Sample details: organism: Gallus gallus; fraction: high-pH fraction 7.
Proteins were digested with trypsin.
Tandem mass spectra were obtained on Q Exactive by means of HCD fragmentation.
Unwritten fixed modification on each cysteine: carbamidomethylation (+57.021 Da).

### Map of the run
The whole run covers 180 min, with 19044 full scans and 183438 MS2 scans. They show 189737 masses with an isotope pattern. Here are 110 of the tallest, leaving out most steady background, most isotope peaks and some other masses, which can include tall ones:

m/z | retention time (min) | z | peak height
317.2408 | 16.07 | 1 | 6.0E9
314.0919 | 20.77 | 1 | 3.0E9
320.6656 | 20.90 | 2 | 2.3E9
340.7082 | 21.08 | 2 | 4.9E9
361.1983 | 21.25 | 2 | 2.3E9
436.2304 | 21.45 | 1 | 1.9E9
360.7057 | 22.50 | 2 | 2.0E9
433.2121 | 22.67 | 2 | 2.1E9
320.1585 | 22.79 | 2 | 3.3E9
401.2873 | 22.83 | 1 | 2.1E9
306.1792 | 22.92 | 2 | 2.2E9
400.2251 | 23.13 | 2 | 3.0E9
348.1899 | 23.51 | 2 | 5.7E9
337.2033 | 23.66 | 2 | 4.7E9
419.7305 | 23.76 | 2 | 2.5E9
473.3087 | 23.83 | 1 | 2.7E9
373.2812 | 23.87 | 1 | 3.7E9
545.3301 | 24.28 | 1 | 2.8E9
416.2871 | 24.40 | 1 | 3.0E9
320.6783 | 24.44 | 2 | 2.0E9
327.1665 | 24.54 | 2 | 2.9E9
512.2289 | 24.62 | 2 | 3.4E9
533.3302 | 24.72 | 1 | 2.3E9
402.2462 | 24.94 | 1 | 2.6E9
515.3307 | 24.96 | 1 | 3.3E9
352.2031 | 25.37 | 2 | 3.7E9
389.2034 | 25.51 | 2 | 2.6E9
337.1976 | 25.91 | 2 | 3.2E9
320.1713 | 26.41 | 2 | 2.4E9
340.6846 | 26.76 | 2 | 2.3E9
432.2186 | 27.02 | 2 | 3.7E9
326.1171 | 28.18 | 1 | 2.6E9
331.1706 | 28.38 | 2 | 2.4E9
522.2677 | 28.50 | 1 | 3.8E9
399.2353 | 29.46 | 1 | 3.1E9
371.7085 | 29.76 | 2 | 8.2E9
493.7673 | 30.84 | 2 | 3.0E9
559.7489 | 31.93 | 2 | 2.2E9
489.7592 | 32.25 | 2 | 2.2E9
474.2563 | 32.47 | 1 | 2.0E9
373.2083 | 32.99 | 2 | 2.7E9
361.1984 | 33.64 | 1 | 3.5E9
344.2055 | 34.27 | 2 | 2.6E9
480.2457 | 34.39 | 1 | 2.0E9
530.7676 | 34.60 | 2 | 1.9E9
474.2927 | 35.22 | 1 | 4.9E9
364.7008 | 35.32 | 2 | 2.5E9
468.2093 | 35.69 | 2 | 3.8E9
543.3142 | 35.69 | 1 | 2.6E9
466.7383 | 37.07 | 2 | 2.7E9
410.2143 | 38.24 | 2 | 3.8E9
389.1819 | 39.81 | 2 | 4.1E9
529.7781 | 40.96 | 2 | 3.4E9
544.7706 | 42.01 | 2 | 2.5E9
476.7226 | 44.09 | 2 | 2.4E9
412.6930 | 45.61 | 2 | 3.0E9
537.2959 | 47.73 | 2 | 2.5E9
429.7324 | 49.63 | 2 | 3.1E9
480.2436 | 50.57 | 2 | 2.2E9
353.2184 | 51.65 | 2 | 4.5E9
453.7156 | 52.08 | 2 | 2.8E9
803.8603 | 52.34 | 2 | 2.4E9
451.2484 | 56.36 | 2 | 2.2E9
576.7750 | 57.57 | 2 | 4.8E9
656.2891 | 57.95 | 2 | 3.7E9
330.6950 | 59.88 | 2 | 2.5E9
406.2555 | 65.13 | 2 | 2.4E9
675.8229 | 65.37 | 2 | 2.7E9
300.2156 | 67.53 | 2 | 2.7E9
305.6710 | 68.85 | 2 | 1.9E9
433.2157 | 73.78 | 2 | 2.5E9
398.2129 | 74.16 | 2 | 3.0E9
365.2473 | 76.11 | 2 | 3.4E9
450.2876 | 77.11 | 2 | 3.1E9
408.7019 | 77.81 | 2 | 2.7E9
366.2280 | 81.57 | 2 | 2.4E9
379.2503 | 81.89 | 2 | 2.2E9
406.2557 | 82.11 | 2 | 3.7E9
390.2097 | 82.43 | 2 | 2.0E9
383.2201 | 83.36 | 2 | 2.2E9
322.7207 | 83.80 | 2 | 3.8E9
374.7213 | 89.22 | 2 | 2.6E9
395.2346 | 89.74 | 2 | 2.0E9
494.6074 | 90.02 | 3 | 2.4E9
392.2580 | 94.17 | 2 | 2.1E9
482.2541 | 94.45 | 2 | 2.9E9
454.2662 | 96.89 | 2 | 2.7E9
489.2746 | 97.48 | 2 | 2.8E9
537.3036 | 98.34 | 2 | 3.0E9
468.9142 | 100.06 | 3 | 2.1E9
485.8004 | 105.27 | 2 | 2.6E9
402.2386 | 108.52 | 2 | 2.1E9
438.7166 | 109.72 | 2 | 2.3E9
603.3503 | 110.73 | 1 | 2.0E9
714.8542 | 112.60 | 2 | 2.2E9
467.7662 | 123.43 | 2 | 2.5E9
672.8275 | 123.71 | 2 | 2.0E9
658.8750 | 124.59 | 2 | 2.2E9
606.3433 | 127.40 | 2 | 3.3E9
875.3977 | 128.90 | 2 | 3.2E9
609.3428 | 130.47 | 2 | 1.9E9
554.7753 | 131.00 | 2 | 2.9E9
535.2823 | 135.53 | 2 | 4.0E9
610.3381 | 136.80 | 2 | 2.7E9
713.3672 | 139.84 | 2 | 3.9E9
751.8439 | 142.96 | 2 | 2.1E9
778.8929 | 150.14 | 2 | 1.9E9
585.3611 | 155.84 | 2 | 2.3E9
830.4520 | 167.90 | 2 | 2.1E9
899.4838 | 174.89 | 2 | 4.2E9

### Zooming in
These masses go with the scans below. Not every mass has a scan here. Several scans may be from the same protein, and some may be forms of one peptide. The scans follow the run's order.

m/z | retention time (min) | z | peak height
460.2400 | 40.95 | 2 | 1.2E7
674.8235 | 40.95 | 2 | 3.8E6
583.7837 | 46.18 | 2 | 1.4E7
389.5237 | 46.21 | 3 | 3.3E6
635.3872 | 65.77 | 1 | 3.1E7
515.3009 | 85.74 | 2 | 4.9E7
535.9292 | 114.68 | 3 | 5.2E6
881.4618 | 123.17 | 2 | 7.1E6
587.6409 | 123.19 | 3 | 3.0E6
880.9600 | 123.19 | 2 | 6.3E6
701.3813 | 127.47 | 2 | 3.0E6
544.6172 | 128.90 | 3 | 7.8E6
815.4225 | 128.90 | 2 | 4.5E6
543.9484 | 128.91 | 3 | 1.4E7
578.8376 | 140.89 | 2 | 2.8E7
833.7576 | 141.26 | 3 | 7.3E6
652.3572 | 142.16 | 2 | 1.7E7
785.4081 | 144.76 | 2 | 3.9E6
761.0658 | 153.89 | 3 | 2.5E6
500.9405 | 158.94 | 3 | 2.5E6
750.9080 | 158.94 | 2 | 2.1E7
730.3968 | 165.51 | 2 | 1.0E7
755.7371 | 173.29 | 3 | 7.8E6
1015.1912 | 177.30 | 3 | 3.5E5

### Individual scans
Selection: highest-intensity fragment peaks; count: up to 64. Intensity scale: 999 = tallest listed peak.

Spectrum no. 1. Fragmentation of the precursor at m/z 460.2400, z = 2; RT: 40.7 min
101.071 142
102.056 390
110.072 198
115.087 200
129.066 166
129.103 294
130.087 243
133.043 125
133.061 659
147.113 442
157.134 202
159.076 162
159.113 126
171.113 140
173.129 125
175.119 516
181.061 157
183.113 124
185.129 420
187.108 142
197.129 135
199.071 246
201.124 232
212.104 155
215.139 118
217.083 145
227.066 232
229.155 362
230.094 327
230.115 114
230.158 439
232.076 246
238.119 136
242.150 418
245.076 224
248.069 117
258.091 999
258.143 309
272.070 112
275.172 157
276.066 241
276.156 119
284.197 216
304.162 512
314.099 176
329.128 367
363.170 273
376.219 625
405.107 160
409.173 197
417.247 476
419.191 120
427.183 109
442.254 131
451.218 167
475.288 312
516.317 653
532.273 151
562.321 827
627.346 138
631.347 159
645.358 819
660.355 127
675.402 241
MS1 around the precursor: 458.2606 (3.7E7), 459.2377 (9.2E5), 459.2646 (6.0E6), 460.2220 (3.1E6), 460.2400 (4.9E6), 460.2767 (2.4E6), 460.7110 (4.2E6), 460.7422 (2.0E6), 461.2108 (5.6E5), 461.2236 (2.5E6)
What each peak is: y1 147.11; y2 275.17; y3 376.22; y4 475.29; y5 562.32; y6 675.40; b2 245.08; y1-H2O 129.10; y1-NH3 130.09; y2-NH3 258.14; b2-H2O 227.07; b4-H2O 427.18; a1 102.06; a2 217.08; imm Q 101.07
Sequence: EDLSVTQK
Match probability: 98%
Not ruled out: none close
Source protein: Golgin A3 (GOLGA3, A0A8V0ZGC2)

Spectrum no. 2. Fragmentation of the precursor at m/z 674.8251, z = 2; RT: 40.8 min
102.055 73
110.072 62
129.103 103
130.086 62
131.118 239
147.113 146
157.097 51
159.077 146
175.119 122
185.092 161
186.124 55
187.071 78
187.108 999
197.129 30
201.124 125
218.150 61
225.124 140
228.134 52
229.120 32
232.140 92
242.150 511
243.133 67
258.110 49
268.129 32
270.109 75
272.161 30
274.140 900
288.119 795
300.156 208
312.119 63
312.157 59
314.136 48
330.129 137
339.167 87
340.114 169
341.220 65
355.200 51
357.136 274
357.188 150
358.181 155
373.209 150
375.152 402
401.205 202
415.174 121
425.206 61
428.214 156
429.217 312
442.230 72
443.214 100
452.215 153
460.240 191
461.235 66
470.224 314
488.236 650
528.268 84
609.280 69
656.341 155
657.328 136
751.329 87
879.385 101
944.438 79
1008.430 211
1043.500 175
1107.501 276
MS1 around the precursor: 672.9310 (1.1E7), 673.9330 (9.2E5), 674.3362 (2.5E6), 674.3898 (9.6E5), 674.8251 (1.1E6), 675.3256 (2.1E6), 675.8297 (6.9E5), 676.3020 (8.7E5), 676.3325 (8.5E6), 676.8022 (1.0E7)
What each peak is: y1 147.11; y2 218.15; y6 751.33; y7 879.39; y8 1008.43; y9 1107.50; b2 242.15; b3 341.22; y1-H2O 129.10; y1-NH3 130.09; y2-NH3 201.12; y8-CH4SO 944.44; y9-CH4SO 1043.50; y10-H2O++ 609.28; b2-NH3 225.12; imm E 102.06
Sequence: LQVEQM[Oxidation]QEEAK
Match probability: 99%
Not ruled out: none close
Source protein: Golgin A3 (GOLGA3, A0A8V0ZGC2)

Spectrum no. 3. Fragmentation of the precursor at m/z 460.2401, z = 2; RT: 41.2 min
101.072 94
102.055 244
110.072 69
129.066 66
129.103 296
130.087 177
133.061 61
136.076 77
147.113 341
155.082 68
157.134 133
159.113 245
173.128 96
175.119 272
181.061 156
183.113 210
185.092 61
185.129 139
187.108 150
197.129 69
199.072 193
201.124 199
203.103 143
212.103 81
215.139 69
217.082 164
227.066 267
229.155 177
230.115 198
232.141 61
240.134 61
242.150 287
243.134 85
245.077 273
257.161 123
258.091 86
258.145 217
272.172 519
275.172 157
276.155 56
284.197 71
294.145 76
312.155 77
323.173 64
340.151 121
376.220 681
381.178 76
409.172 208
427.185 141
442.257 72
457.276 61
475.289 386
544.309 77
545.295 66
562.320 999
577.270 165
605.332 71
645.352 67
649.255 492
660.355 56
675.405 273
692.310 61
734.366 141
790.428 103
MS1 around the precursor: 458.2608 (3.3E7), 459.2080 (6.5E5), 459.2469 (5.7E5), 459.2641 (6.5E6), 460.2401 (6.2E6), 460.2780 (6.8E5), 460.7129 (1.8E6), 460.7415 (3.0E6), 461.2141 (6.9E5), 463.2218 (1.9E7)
Same precursor as scan 1. The peaks in common include scan 1's b2, y1, y2, y3, y4, y5 and y6.
What each peak is: y1 147.11; y2 275.17; y3 376.22; y4 475.29; y5 562.32; y6 675.41; y7 790.43; b2 245.08; y1-H2O 129.10; y1-NH3 130.09; y2-H2O 257.16; y2-NH3 258.15; y4-H2O 457.28; y5-H2O 544.31; y5-NH3 545.30; b2-H2O 227.07; b3-H2O 340.15; b4-H2O 427.19; a1 102.06; a2 217.08; internal SV-CO 159.11; internal LS-CO 173.13; internal LS-H2O 183.11; internal SV 187.11; internal LS 201.12; internal TQ-H2O 212.10; internal TQ 230.12; imm Q 101.07
Sequence: EDLSVTQK
Match probability: 99%
Not ruled out: none close
Source protein: Golgin A3 (GOLGA3, A0A8V0ZGC2)

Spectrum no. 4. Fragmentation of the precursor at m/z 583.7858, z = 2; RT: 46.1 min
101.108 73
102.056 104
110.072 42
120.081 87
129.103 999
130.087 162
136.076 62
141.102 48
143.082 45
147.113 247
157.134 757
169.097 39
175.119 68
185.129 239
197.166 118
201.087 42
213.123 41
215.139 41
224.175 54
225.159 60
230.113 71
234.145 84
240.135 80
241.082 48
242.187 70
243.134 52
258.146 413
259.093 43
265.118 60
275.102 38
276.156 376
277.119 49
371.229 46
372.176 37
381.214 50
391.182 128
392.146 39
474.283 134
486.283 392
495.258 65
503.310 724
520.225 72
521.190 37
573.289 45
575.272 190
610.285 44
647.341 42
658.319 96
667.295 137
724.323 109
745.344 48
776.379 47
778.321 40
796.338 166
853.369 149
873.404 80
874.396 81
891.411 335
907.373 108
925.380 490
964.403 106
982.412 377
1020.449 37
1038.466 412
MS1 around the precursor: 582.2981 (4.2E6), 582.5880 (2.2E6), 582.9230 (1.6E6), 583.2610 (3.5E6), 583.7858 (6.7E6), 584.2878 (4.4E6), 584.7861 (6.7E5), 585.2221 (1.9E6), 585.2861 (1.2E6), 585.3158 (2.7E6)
What each peak is: y1 147.11; y2 276.16; y3 391.18; y4 520.23; y5 667.30; y6 796.34; y7 925.38; y8 1038.47; b2 242.19; b3 371.23; b5 647.34; b6 776.38; b7 891.41; b8 1020.45; y1-H2O 129.10; y1-NH3 130.09; y2-H2O 258.15; y6-H2O 778.32; y7-H2O 907.37; b2-H2O 224.18; b2-NH3 225.16; b7-H2O 873.40; a1 101.11; precursor-NH3++ 575.27; internal LE-CO 215.14; internal EE-H2O 241.08; internal LE 243.13; internal EE 259.09; internal EF 277.12; internal LEE 372.18; internal FED 392.15; internal EFED 521.19; imm E 102.06; imm F 120.08
Sequence: KLEEFEDEK
Match probability: 90%
Not ruled out: none close
Source protein: Golgin A3 (GOLGA3, A0A8V0ZGC2)

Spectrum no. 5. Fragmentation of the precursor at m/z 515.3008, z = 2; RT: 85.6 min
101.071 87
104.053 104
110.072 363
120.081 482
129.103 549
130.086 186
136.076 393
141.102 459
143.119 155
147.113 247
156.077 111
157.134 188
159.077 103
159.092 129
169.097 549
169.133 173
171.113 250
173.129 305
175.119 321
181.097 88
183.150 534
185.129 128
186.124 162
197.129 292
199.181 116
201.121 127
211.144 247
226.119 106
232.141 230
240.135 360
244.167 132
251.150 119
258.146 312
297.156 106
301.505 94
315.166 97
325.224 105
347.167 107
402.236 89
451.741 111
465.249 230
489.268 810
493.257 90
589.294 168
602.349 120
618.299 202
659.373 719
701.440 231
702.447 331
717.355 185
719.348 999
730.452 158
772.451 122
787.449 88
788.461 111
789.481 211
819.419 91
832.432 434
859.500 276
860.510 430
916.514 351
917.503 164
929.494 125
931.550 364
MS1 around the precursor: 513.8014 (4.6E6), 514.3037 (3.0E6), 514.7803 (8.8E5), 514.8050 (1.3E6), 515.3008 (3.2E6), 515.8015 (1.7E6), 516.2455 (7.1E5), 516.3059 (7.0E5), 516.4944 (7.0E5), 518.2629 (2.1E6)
What each peak is: y1 147.11; y5 489.27; y6 602.35; y7 659.37; y8 772.45; y9 859.50; y10 916.51; b2 171.11; b3 258.15; y1-H2O 129.10; y1-NH3 130.09; b3-H2O 240.14; a2 143.12; internal GSLG 315.17
Sequence: LGSLGLPASSK
Match probability: 99%
Not ruled out: none close
Source protein: Golgin A3 (GOLGA3, A0A8V0ZGC2)

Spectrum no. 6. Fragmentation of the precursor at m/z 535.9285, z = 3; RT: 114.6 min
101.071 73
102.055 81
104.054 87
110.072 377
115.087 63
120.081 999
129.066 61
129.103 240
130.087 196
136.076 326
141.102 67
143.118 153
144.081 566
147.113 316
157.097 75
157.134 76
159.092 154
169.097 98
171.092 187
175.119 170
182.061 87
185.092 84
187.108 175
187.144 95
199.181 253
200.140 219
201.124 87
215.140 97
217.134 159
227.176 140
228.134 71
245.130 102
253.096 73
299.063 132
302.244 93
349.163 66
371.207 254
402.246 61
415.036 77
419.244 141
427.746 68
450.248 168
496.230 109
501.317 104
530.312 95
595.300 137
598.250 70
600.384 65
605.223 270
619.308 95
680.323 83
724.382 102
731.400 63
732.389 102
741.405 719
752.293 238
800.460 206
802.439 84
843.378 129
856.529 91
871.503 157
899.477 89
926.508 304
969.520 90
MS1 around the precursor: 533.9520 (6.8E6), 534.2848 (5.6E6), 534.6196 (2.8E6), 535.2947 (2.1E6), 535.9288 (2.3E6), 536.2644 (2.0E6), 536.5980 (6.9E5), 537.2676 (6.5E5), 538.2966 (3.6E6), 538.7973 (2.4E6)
What each peak is: y1 147.11; y4 530.31; y6 741.41; y6++ 371.21; y7++ 427.75; y8 969.52; b2 245.13; b7 752.29; y1-H2O 129.10; y1-NH3 130.09; y6-NH3 724.38; a2 217.13; internal PNH 349.16; internal PNHF 496.23; internal PNHFV 595.30; internal PSSSMD 605.22; imm M 104.05; imm H 110.07; imm F 120.08
Sequence: FPSSSMDIPNHFVK
Match probability: 90%
Not ruled out: none close
Source protein: DNA polymerase epsilon subunit 2 (POLE2, Q5ZKQ6)

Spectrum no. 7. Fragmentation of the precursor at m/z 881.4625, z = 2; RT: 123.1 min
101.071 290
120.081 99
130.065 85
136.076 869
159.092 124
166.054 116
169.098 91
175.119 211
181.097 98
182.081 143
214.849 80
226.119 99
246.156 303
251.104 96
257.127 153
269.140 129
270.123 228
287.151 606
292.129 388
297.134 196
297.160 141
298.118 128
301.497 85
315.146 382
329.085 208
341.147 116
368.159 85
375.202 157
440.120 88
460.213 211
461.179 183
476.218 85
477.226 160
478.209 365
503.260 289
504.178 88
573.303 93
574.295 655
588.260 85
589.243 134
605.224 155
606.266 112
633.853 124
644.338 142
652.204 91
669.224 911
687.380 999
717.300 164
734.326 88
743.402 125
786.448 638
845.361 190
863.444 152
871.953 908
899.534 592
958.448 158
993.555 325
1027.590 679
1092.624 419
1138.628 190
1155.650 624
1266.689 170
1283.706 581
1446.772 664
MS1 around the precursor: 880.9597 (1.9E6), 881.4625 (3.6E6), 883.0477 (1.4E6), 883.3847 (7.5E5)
What each peak is: y1 175.12; y2 246.16; y3 375.20; y4 503.26; y5 574.30; y6 687.38; y7 786.45; y8 899.53; y9 1027.59; y10 1155.65; y11 1283.71; y12 1446.77; b2 315.15; b3 478.21; b4 606.27; b5 734.33; y10-NH3 1138.63; y11-NH3 1266.69; b2-H2O 297.13; b2-NH3 298.12; b3-NH3 461.18; b4-H2O 588.26; b4-NH3 589.24; b5-NH3 717.30; b6-NH3 845.36; b7-NH3 958.45; a1 101.07; a2 287.15; precursor-H2O++ 871.95; internal QQ 257.13; internal YQ 292.13; imm Y 136.08; imm W 159.09
Sequence: QWYQQQLVLAQEAR at M+1
Match probability: 99%
Not ruled out: none close
Source protein: Golgin A3 (GOLGA3, A0A8V0ZGC2)

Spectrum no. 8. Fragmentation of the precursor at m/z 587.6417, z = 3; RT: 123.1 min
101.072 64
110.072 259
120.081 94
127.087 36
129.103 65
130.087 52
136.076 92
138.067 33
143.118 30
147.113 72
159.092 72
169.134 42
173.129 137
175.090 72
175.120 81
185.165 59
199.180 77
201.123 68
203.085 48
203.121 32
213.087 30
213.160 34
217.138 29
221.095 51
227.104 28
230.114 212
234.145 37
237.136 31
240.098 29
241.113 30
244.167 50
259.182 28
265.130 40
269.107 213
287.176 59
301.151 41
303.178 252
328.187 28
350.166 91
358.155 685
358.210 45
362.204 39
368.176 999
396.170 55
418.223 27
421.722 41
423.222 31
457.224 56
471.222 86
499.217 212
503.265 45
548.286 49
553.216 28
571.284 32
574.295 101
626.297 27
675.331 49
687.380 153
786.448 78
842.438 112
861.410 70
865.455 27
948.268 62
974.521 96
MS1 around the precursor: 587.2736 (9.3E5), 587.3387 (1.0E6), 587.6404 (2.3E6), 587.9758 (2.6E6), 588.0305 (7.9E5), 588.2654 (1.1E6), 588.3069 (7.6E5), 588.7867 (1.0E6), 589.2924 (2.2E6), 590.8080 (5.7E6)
What each peak is: y1 175.12; y5 574.30; y6 687.38; y7 786.45; a1 101.07; imm Y 136.08; imm W 159.09
Sequence: QWYQQQLVLAQEAR
Match probability: 90%
Not ruled out: none close
Source protein: Golgin A3 (GOLGA3, A0A8V0ZGC2)

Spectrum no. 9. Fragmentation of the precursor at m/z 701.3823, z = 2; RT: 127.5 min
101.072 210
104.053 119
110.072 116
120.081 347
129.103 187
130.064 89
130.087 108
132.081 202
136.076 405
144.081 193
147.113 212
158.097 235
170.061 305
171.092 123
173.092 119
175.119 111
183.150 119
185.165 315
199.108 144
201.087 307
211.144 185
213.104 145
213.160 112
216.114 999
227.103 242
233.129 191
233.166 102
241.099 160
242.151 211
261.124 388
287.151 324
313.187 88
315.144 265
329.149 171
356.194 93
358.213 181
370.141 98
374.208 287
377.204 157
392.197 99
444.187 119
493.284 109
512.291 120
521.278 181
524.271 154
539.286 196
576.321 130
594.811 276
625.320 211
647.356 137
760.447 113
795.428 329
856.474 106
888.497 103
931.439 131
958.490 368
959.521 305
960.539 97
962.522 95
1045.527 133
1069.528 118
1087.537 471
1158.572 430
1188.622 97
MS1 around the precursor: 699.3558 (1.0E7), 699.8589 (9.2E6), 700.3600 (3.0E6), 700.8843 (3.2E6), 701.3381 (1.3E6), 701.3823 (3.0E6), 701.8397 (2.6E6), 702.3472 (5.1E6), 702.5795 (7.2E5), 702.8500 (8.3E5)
What each peak is: y1 147.11; y3 392.20; y5 576.32; y6 647.36; y7 760.45; y8 888.50; y9 959.52; b2 201.09; y1-H2O 129.10; y1-NH3 130.09; y2-NH3 261.12; a2 173.09; imm Q 101.07; imm M 104.05
Sequence: AELQAQLAALNMK at M+1
Match probability: 98%
Not ruled out: none close
Source protein: Golgin A3 (GOLGA3, A0A8V0ZGC2)

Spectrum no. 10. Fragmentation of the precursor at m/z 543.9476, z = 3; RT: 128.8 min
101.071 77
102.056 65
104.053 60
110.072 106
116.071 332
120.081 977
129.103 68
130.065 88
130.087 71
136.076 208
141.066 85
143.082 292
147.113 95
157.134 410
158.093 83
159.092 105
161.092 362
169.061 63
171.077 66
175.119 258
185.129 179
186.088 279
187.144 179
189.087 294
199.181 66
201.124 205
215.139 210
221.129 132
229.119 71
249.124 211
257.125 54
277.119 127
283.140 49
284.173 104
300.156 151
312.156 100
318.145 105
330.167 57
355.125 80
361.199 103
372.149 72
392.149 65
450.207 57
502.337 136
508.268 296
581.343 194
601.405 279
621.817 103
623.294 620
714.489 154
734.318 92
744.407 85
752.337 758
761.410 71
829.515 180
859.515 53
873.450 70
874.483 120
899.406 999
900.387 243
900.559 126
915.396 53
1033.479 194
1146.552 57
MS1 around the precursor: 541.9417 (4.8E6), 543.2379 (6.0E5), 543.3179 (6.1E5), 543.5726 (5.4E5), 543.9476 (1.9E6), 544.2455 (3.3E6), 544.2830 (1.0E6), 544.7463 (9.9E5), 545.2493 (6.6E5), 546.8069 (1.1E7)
What each peak is: y1 147.11; y2 284.17; y5 581.34; y6 744.41; y7 873.45; y8 1033.48; b2 185.13; b10 1146.55; y1-H2O 129.10; y1-NH3 130.09; y10-NH3++ 621.82; a2 157.13; imm E 102.06; imm H 110.07; imm Y 136.08
Sequence: ALADIICEYPSIHK
Match probability: 99%
Not ruled out: none close
Source protein: DNA polymerase epsilon subunit 2 (POLE2, Q5ZKQ6)

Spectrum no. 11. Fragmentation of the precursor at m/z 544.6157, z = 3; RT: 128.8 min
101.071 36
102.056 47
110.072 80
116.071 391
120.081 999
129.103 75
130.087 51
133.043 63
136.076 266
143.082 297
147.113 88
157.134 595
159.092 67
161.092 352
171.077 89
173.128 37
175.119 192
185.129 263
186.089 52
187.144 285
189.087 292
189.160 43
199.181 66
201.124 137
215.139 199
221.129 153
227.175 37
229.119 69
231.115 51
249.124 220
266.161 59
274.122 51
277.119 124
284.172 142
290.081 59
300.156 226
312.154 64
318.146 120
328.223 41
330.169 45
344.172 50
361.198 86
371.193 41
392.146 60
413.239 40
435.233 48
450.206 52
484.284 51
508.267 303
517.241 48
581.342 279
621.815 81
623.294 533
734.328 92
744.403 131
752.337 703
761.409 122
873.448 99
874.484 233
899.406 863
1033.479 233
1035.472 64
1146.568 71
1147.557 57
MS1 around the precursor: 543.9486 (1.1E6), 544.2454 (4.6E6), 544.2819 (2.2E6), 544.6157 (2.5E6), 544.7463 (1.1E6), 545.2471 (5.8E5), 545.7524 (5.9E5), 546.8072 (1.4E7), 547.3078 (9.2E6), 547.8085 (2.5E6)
What each peak is: y1 147.11; y2 284.17; y5 581.34; y6 744.40; y7 873.45; y8 1033.48; y8++ 517.24; b2 185.13; b4 371.19; y1-H2O 129.10; y1-NH3 130.09; y2-H2O 266.16; y10-NH3++ 621.82; a2 157.13; internal LAD 300.16; internal LADI 413.24; internal PSIH 435.23; imm E 102.06; imm H 110.07; imm C(cam) 133.04; imm Y 136.08
Sequence: ALADIICEYPSIHK at M+2
Match probability: 99%
Not ruled out: none close
Source protein: DNA polymerase epsilon subunit 2 (POLE2, Q5ZKQ6)

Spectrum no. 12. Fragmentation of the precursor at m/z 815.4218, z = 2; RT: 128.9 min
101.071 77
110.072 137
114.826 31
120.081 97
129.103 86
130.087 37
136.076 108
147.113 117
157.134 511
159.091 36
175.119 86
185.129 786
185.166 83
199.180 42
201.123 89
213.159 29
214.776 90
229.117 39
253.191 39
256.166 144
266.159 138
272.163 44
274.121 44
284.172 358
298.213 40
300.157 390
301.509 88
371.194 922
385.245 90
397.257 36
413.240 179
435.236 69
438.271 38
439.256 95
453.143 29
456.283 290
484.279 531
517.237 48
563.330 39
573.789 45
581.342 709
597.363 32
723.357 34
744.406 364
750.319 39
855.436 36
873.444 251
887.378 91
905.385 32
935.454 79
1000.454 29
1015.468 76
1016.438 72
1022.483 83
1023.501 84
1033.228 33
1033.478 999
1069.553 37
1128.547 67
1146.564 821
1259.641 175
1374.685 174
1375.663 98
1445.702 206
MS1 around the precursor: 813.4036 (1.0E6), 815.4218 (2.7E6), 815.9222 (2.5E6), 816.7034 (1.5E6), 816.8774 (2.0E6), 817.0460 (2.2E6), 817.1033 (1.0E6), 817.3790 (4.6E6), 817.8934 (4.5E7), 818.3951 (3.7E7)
The same neutral mass as scan 10, at another charge and at about the same time. Recurring here: scan 10's b2, b10, y1, y2, y5, y6, y7 and y8.
What each peak is: y1 147.11; y2 284.17; y3 397.26; y5 581.34; y6 744.41; y7 873.44; y8 1033.48; y8++ 517.24; y9++ 573.79; y10 1259.64; y11 1374.69; y12 1445.70; y12++ 723.36; b2 185.13; b3 256.17; b4 371.19; b5 484.28; b6 597.36; b10 1146.56; y1-H2O 129.10; y1-NH3 130.09; y2-H2O 266.16; y5-H2O 563.33; y7-H2O 855.44; y8-H2O 1015.47; y8-NH3 1016.44; b10-H2O 1128.55; a2 157.13; a5 456.28; internal SI 201.12; internal DI 229.12; internal IC 274.12; internal LAD 300.16; internal LADI 413.24; internal PSIH 435.24; internal CEY 453.14; imm H 110.07; imm Y 136.08
Sequence: ALADIICEYPSIHK
Match probability: 99%
Not ruled out: none close
Source protein: DNA polymerase epsilon subunit 2 (POLE2, Q5ZKQ6)

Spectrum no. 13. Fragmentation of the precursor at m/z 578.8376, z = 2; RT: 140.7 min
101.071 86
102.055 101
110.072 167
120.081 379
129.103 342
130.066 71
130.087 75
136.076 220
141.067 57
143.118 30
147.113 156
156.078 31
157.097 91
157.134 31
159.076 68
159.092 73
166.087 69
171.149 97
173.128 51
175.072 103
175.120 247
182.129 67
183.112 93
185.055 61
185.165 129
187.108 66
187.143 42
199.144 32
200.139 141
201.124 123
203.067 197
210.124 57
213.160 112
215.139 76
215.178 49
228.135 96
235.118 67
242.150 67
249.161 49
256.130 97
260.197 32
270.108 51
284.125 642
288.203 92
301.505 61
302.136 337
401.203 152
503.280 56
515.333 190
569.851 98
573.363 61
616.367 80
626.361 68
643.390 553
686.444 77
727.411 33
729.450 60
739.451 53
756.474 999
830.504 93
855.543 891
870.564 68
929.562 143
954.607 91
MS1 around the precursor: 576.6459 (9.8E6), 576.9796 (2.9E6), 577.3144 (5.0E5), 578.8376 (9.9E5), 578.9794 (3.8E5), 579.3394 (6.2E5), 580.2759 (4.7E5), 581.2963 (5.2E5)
What each peak is: y1 175.12; y2 288.20; y4 515.33; y5 643.39; y6 756.47; y7 855.54; y8 954.61; b2 203.07; b3 302.14; b4 401.20; y5-NH3 626.36; y6-NH3 739.45; b2-H2O 185.06; b3-H2O 284.13; a2 175.07; internal VV-CO 171.15; internal VL-CO 185.17; internal SV 187.11; internal VV 199.14; internal NI-CO 200.14; internal VL 213.16; internal NI 228.14; internal LQ 242.15; imm Q 101.07
Sequence: DSVVLQNILR
Match probability: 99%
Not ruled out: none close
Source protein: Luc7-like protein (LUC7L3, A0A4X1VB37, Sus scrofa)

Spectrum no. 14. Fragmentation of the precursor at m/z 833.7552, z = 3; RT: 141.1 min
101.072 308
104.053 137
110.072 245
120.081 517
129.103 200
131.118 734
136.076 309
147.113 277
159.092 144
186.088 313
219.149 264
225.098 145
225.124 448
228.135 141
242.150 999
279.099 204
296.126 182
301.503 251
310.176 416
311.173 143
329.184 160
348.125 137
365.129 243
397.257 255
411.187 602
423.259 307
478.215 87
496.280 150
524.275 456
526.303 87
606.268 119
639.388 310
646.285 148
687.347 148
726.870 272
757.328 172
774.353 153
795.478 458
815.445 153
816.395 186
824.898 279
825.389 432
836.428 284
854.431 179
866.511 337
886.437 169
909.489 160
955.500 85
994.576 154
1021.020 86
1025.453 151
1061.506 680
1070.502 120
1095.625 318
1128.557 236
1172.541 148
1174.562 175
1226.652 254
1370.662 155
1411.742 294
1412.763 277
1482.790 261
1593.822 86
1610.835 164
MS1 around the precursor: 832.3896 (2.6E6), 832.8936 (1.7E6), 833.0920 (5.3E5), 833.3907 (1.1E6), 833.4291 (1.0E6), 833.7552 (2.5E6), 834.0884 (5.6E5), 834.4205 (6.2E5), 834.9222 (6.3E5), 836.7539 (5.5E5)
What each peak is: y1 147.11; y3 397.26; y4 526.30; y5 639.39; y7 795.48; y8 866.51; y9 994.58; y10 1095.63; y11 1226.65; y13 1411.74; y14 1482.79; y15 1610.84; y18++ 955.50; y19++ 1021.02; b2 242.15; b3 329.18; y1-H2O 129.10; y15-NH3 1593.82; b2-NH3 225.12; b3-H2O 311.17; b7-H2O 757.33; b10-NH3 1070.50; internal AGV 228.14; internal SEM 348.13; imm Q 101.07; imm M 104.05; imm H 110.07
Sequence: LQSEMAN[Deamidated]IQAGQMTQAGVLEHLK at M+1
Match probability: 50%
Not ruled out: LQSEMANIQAGQMTQAGVLEHLK at M+2 [20%]; LQSEMANIQ[Deamidated]AGQMTQAGVLEHLK at M+1 [20%]
Either deamidation, or the instrument picked a heavier isotope.
Source protein: Golgin A3 (GOLGA3, A0A8V0ZGC2)

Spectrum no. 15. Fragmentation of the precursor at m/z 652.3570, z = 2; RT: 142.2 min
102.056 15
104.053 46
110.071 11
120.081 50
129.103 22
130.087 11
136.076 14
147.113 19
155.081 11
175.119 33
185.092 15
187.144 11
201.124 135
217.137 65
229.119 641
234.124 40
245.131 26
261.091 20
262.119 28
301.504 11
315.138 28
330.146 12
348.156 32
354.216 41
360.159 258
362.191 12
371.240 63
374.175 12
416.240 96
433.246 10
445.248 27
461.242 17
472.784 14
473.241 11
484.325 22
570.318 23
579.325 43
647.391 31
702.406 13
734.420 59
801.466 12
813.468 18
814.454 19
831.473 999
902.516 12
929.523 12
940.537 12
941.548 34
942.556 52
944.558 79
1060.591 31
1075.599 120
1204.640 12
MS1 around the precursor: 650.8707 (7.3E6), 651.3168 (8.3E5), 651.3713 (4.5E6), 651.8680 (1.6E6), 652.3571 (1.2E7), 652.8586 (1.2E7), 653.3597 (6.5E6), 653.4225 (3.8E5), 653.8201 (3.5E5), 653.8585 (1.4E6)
What each peak is: y1 175.12; y3 371.24; y4 484.33; y5 647.39; y6 734.42; y7 831.47; y7++ 416.24; y8 944.56; y8++ 472.78; y9 1075.60; y10 1204.64; b2 229.12; b3 360.16; b4 473.24; y3-NH3 354.22; y7-H2O 813.47; y7-NH3 814.45; a2 201.12; a4 445.25; internal PS 185.09; internal ML-CO 217.14; internal ML 245.13; internal EM 261.09; internal PSY-H2O 330.15; internal PSY 348.16; internal EML 374.18; internal LPSY 461.24; imm E 102.06; imm M 104.05; imm Y 136.08
Sequence: VEMLPSYIPVR
Match probability: 99%
Not ruled out: none close
Source protein: Gamma-tubulin complex component (TUBGCP4, A0A8V0WZC0)

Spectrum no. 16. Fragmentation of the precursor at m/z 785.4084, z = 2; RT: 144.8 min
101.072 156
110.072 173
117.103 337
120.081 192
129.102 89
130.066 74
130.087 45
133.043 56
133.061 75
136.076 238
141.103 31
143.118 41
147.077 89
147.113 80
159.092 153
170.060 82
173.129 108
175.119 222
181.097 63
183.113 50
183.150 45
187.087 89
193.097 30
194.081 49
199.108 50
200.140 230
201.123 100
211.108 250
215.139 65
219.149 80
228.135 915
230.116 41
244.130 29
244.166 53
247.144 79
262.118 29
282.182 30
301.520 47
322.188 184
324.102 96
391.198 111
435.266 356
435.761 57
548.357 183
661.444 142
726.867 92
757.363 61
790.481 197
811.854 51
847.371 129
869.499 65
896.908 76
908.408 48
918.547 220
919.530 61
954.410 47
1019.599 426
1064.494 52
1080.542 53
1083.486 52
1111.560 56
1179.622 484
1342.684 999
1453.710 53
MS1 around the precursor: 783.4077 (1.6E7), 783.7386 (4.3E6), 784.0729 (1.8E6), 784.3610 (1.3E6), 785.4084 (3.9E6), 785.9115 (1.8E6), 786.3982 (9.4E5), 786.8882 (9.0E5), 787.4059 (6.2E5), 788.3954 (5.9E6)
What each peak is: y1 175.12; y2 322.19; y4 548.36; y5 661.44; y6 790.48; y7 918.55; y8 1019.60; y9 1179.62; y10 1342.68; b2 228.14; b3 391.20; y11-NH3 1453.71; y11-H2O++ 726.87; b2-NH3 211.11; a2 200.14; internal TQ 230.12; internal YC 324.10; imm Q 101.07; imm F 120.08; imm C(cam) 133.04; imm Y 136.08
Sequence: VQYCTQEIIIFR
Match probability: 99%
Not ruled out: none close
Source protein: DNA polymerase epsilon subunit 2 (POLE2, Q5ZKQ6)

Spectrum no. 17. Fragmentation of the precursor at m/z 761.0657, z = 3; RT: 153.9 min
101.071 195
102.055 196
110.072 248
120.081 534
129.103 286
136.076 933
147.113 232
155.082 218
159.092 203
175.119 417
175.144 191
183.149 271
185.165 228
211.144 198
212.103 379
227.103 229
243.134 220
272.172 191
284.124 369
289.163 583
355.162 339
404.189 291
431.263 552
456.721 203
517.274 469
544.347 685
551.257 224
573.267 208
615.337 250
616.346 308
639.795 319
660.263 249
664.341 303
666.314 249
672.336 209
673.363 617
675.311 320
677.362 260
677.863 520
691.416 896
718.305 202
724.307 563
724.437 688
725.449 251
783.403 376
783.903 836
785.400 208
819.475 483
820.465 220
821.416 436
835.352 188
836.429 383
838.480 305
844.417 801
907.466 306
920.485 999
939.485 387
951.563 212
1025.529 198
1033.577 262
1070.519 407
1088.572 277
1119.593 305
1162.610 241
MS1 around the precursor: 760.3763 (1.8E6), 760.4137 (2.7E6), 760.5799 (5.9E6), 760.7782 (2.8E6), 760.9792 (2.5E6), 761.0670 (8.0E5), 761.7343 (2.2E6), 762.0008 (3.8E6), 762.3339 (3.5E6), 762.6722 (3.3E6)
What each peak is: y1 175.12; y2 272.17; y6 724.44; y7 838.48; y8 951.56; b8 844.42; b10 1070.52; y7-H2O 820.47; y19-H2O++ 1088.57; imm E 102.06
Sequence: SRPSSTLDPELM[Oxidation]LNPEILPR
Match probability: 90%
Not ruled out: none close
Source protein: Golgin A3 (GOLGA3, A0A8V0ZGC2)

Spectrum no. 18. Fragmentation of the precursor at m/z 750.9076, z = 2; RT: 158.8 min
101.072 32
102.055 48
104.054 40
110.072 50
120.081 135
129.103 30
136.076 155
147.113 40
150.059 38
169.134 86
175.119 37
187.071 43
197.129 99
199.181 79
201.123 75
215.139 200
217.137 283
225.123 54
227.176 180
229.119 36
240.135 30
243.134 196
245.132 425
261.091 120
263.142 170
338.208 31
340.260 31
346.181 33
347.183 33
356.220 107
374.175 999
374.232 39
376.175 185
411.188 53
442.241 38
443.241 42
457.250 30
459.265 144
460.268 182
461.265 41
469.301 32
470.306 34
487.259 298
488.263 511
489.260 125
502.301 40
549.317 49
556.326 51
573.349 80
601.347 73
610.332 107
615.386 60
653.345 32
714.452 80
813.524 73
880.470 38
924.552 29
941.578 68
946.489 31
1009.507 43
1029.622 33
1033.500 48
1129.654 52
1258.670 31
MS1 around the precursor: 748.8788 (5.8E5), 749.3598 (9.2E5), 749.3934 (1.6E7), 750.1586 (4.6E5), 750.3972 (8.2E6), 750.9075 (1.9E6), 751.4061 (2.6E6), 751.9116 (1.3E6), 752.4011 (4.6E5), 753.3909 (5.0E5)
What each peak is: y1 147.11; y4 502.30; y5 615.39; y6 714.45; y7 813.52; y8 941.58; y10 1129.65; y11 1258.67; b2 243.13; y1-H2O 129.10; y8-NH3 924.55; b2-H2O 225.12; b4-H2O 411.19; a1 102.06; a2 215.14; imm Q 101.07; imm M 104.05
Sequence: ELEGMQVVLQNIK
Match probability: 99%
Not ruled out: none close
Source protein: Golgin A3 (GOLGA3, A0A8V0ZGC2)

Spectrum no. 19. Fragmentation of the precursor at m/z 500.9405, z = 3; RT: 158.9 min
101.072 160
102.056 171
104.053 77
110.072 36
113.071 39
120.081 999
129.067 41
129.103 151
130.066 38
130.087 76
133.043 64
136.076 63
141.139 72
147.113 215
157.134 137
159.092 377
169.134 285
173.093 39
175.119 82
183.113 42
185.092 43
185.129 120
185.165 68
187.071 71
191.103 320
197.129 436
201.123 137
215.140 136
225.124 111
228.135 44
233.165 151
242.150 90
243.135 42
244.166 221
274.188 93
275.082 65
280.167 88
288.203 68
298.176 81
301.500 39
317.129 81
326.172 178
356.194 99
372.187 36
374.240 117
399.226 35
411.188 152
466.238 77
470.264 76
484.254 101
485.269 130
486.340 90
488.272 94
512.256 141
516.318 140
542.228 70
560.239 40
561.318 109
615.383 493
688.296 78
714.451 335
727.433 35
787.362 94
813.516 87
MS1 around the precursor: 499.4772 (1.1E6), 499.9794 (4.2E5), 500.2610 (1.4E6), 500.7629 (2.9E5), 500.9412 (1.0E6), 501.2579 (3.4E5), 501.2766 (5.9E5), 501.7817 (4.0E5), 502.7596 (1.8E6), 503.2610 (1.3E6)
The same neutral mass as scan 18, at another charge and at about the same time. The peaks in common include that scan's b2, y1, y5, y6 and y7.
What each peak is: y1 147.11; y3 374.24; y5 615.38; y6 714.45; y7 813.52; b2 243.14; b5 560.24; b6 688.30; b7 787.36; y1-H2O 129.10; y1-NH3 130.09; y4-NH3 485.27; b2-H2O 225.12; b4-H2O 411.19; b5-H2O 542.23; a1 102.06; a2 215.14; internal GMQ 317.13; internal LQN 356.19; imm Q 101.07; imm M 104.05
Sequence: ELEGMQVVLQNIK
Match probability: 99%
Not ruled out: none close
Source protein: Golgin A3 (GOLGA3, A0A8V0ZGC2)

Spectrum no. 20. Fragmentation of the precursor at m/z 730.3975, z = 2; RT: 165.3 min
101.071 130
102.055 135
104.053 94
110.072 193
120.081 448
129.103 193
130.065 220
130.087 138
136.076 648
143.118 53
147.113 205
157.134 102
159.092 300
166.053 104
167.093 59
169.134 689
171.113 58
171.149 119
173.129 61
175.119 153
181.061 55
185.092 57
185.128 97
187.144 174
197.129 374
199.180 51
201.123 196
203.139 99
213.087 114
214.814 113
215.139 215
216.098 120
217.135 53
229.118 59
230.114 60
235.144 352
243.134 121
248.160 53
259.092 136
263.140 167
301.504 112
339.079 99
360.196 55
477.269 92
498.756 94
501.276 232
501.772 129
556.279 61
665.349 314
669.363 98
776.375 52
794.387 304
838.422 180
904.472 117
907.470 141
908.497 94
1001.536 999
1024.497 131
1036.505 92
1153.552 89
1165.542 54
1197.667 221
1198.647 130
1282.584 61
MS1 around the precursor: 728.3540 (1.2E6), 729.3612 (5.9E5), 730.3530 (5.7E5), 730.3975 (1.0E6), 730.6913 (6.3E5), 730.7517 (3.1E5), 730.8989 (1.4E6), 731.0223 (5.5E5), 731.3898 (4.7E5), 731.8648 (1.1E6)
What each peak is: y1 147.11; y8 904.47; y9 1001.54; y9++ 501.28; y11 1197.67; b2 263.14; b3 360.20; b11 1198.65; y1-H2O 129.10; y1-NH3 130.09; a2 235.14; internal PDMLV 556.28; internal PDMLVI 669.36; imm M 104.05; imm Y 136.08
Sequence: VYPVPDMLVIADK
Match probability: 99%
Not ruled out: none close
Source protein: DNA polymerase epsilon subunit 2 (POLE2, Q5ZKQ6)

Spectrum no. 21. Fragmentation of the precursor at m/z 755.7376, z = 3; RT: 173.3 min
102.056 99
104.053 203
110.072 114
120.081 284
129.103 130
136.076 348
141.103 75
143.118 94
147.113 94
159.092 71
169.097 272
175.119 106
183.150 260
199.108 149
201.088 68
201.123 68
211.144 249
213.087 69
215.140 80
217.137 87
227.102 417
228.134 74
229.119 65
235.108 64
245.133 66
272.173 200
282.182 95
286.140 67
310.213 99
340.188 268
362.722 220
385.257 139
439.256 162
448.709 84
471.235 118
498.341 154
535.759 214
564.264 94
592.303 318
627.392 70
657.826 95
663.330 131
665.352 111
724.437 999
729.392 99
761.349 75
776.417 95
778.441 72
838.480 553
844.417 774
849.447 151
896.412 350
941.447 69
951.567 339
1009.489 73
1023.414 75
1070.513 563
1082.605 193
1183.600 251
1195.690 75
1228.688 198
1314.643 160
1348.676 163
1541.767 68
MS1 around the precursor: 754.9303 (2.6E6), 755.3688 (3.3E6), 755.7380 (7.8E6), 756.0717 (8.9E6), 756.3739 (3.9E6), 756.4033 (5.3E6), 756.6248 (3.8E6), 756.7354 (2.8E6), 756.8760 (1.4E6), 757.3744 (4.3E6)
Against scan 17, this peptide measures about 15.98 Da lighter. Shared peaks include scan 17's b8, b10, y1, y2, y6, y7 and y8.
What each peak is: y1 175.12; y2 272.17; y3 385.26; y4 498.34; y6 724.44; y6++ 362.72; y7 838.48; y8 951.57; y9 1082.61; y10 1195.69; b7 729.39; b8 844.42; b9++ 471.24; b10 1070.51; b10++ 535.76; b11 1183.60; b11++ 592.30; b12 1314.64; b12++ 657.83; b14 1541.77; internal LP-CO 183.15; internal PE-CO 199.11; internal LD-CO 201.12; internal LP 211.14; internal DP 213.09; internal TL 215.14; internal LM-CO 217.14; internal PE 227.10; internal LN 228.13; internal LD 229.12; internal LM 245.13; internal PEL 340.19; imm E 102.06; imm M 104.05
Sequence: SRPSSTLDPELMLNPEILPR
Match probability: 99%
Not ruled out: none close
Source protein: Golgin A3 (GOLGA3, A0A8V0ZGC2)

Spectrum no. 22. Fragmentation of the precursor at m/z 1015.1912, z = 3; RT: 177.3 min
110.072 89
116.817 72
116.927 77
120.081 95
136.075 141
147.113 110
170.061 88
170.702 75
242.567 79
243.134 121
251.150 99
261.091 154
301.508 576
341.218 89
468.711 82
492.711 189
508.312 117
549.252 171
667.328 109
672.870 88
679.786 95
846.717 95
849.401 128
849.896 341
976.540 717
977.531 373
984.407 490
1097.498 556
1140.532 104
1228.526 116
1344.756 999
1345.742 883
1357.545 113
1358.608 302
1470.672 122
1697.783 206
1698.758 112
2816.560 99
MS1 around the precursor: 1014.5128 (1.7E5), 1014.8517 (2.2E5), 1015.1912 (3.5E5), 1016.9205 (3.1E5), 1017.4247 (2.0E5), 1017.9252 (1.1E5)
What each peak is: nothing assigned
Sequence: not identified

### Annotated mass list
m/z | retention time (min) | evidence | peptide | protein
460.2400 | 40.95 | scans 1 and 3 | EDLSVTQK | GOLGA3
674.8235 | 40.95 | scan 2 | LQVEQM[Oxidation]QEEAK | GOLGA3
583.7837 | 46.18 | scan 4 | KLEEFEDEK | GOLGA3
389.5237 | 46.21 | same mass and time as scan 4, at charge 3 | KLEEFEDEK | GOLGA3
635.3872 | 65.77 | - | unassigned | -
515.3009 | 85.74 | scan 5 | LGSLGLPASSK | GOLGA3
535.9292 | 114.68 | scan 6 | FPSSSMDIPNHFVK | POLE2
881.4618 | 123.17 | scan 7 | QWYQQQLVLAQEAR at M+1 | GOLGA3
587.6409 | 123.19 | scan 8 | QWYQQQLVLAQEAR | GOLGA3
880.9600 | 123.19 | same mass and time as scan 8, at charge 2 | QWYQQQLVLAQEAR | GOLGA3
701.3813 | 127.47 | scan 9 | AELQAQLAALNMK at M+1 | GOLGA3
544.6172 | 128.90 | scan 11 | ALADIICEYPSIHK at M+2 | POLE2
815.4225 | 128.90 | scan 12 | ALADIICEYPSIHK | POLE2
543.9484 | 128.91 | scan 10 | ALADIICEYPSIHK | POLE2
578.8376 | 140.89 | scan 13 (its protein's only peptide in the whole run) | DSVVLQNILR | LUC7L3 (rests on one peptide)
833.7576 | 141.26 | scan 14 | LQSEMAN[Deamidated]IQAGQMTQAGVLEHLK at M+1 (uncertain) | GOLGA3
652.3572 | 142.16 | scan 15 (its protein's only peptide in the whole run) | VEMLPSYIPVR | TUBGCP4 (rests on one peptide)
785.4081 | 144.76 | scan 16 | VQYCTQEIIIFR | POLE2
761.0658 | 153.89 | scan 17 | SRPSSTLDPELM[Oxidation]LNPEILPR | GOLGA3
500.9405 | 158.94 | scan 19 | ELEGMQVVLQNIK | GOLGA3
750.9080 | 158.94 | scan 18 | ELEGMQVVLQNIK | GOLGA3
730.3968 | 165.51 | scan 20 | VYPVPDMLVIADK | POLE2
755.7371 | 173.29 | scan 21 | SRPSSTLDPELMLNPEILPR | GOLGA3
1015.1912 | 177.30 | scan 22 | unassigned | -

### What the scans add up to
- Scans 1, 2, 3, 4, 5, 7, 8, 9, 14, 17, 18, 19 and 21: 9 peptides of Golgin A3 (GOLGA3, A0A8V0ZGC2). These scans cover residues 184-203, 226-236, 451-463, 591-604, 607-629, 688-696, 973-983, 1332-1344 and 1352-1359 of its 1516 residues.
- Scans 6, 10, 11, 12, 16 and 20: 4 peptides of DNA polymerase epsilon subunit 2 (POLE2, Q5ZKQ6). These scans cover residues 344-357, 405-416, 430-443 and 471-483 of its 527 residues.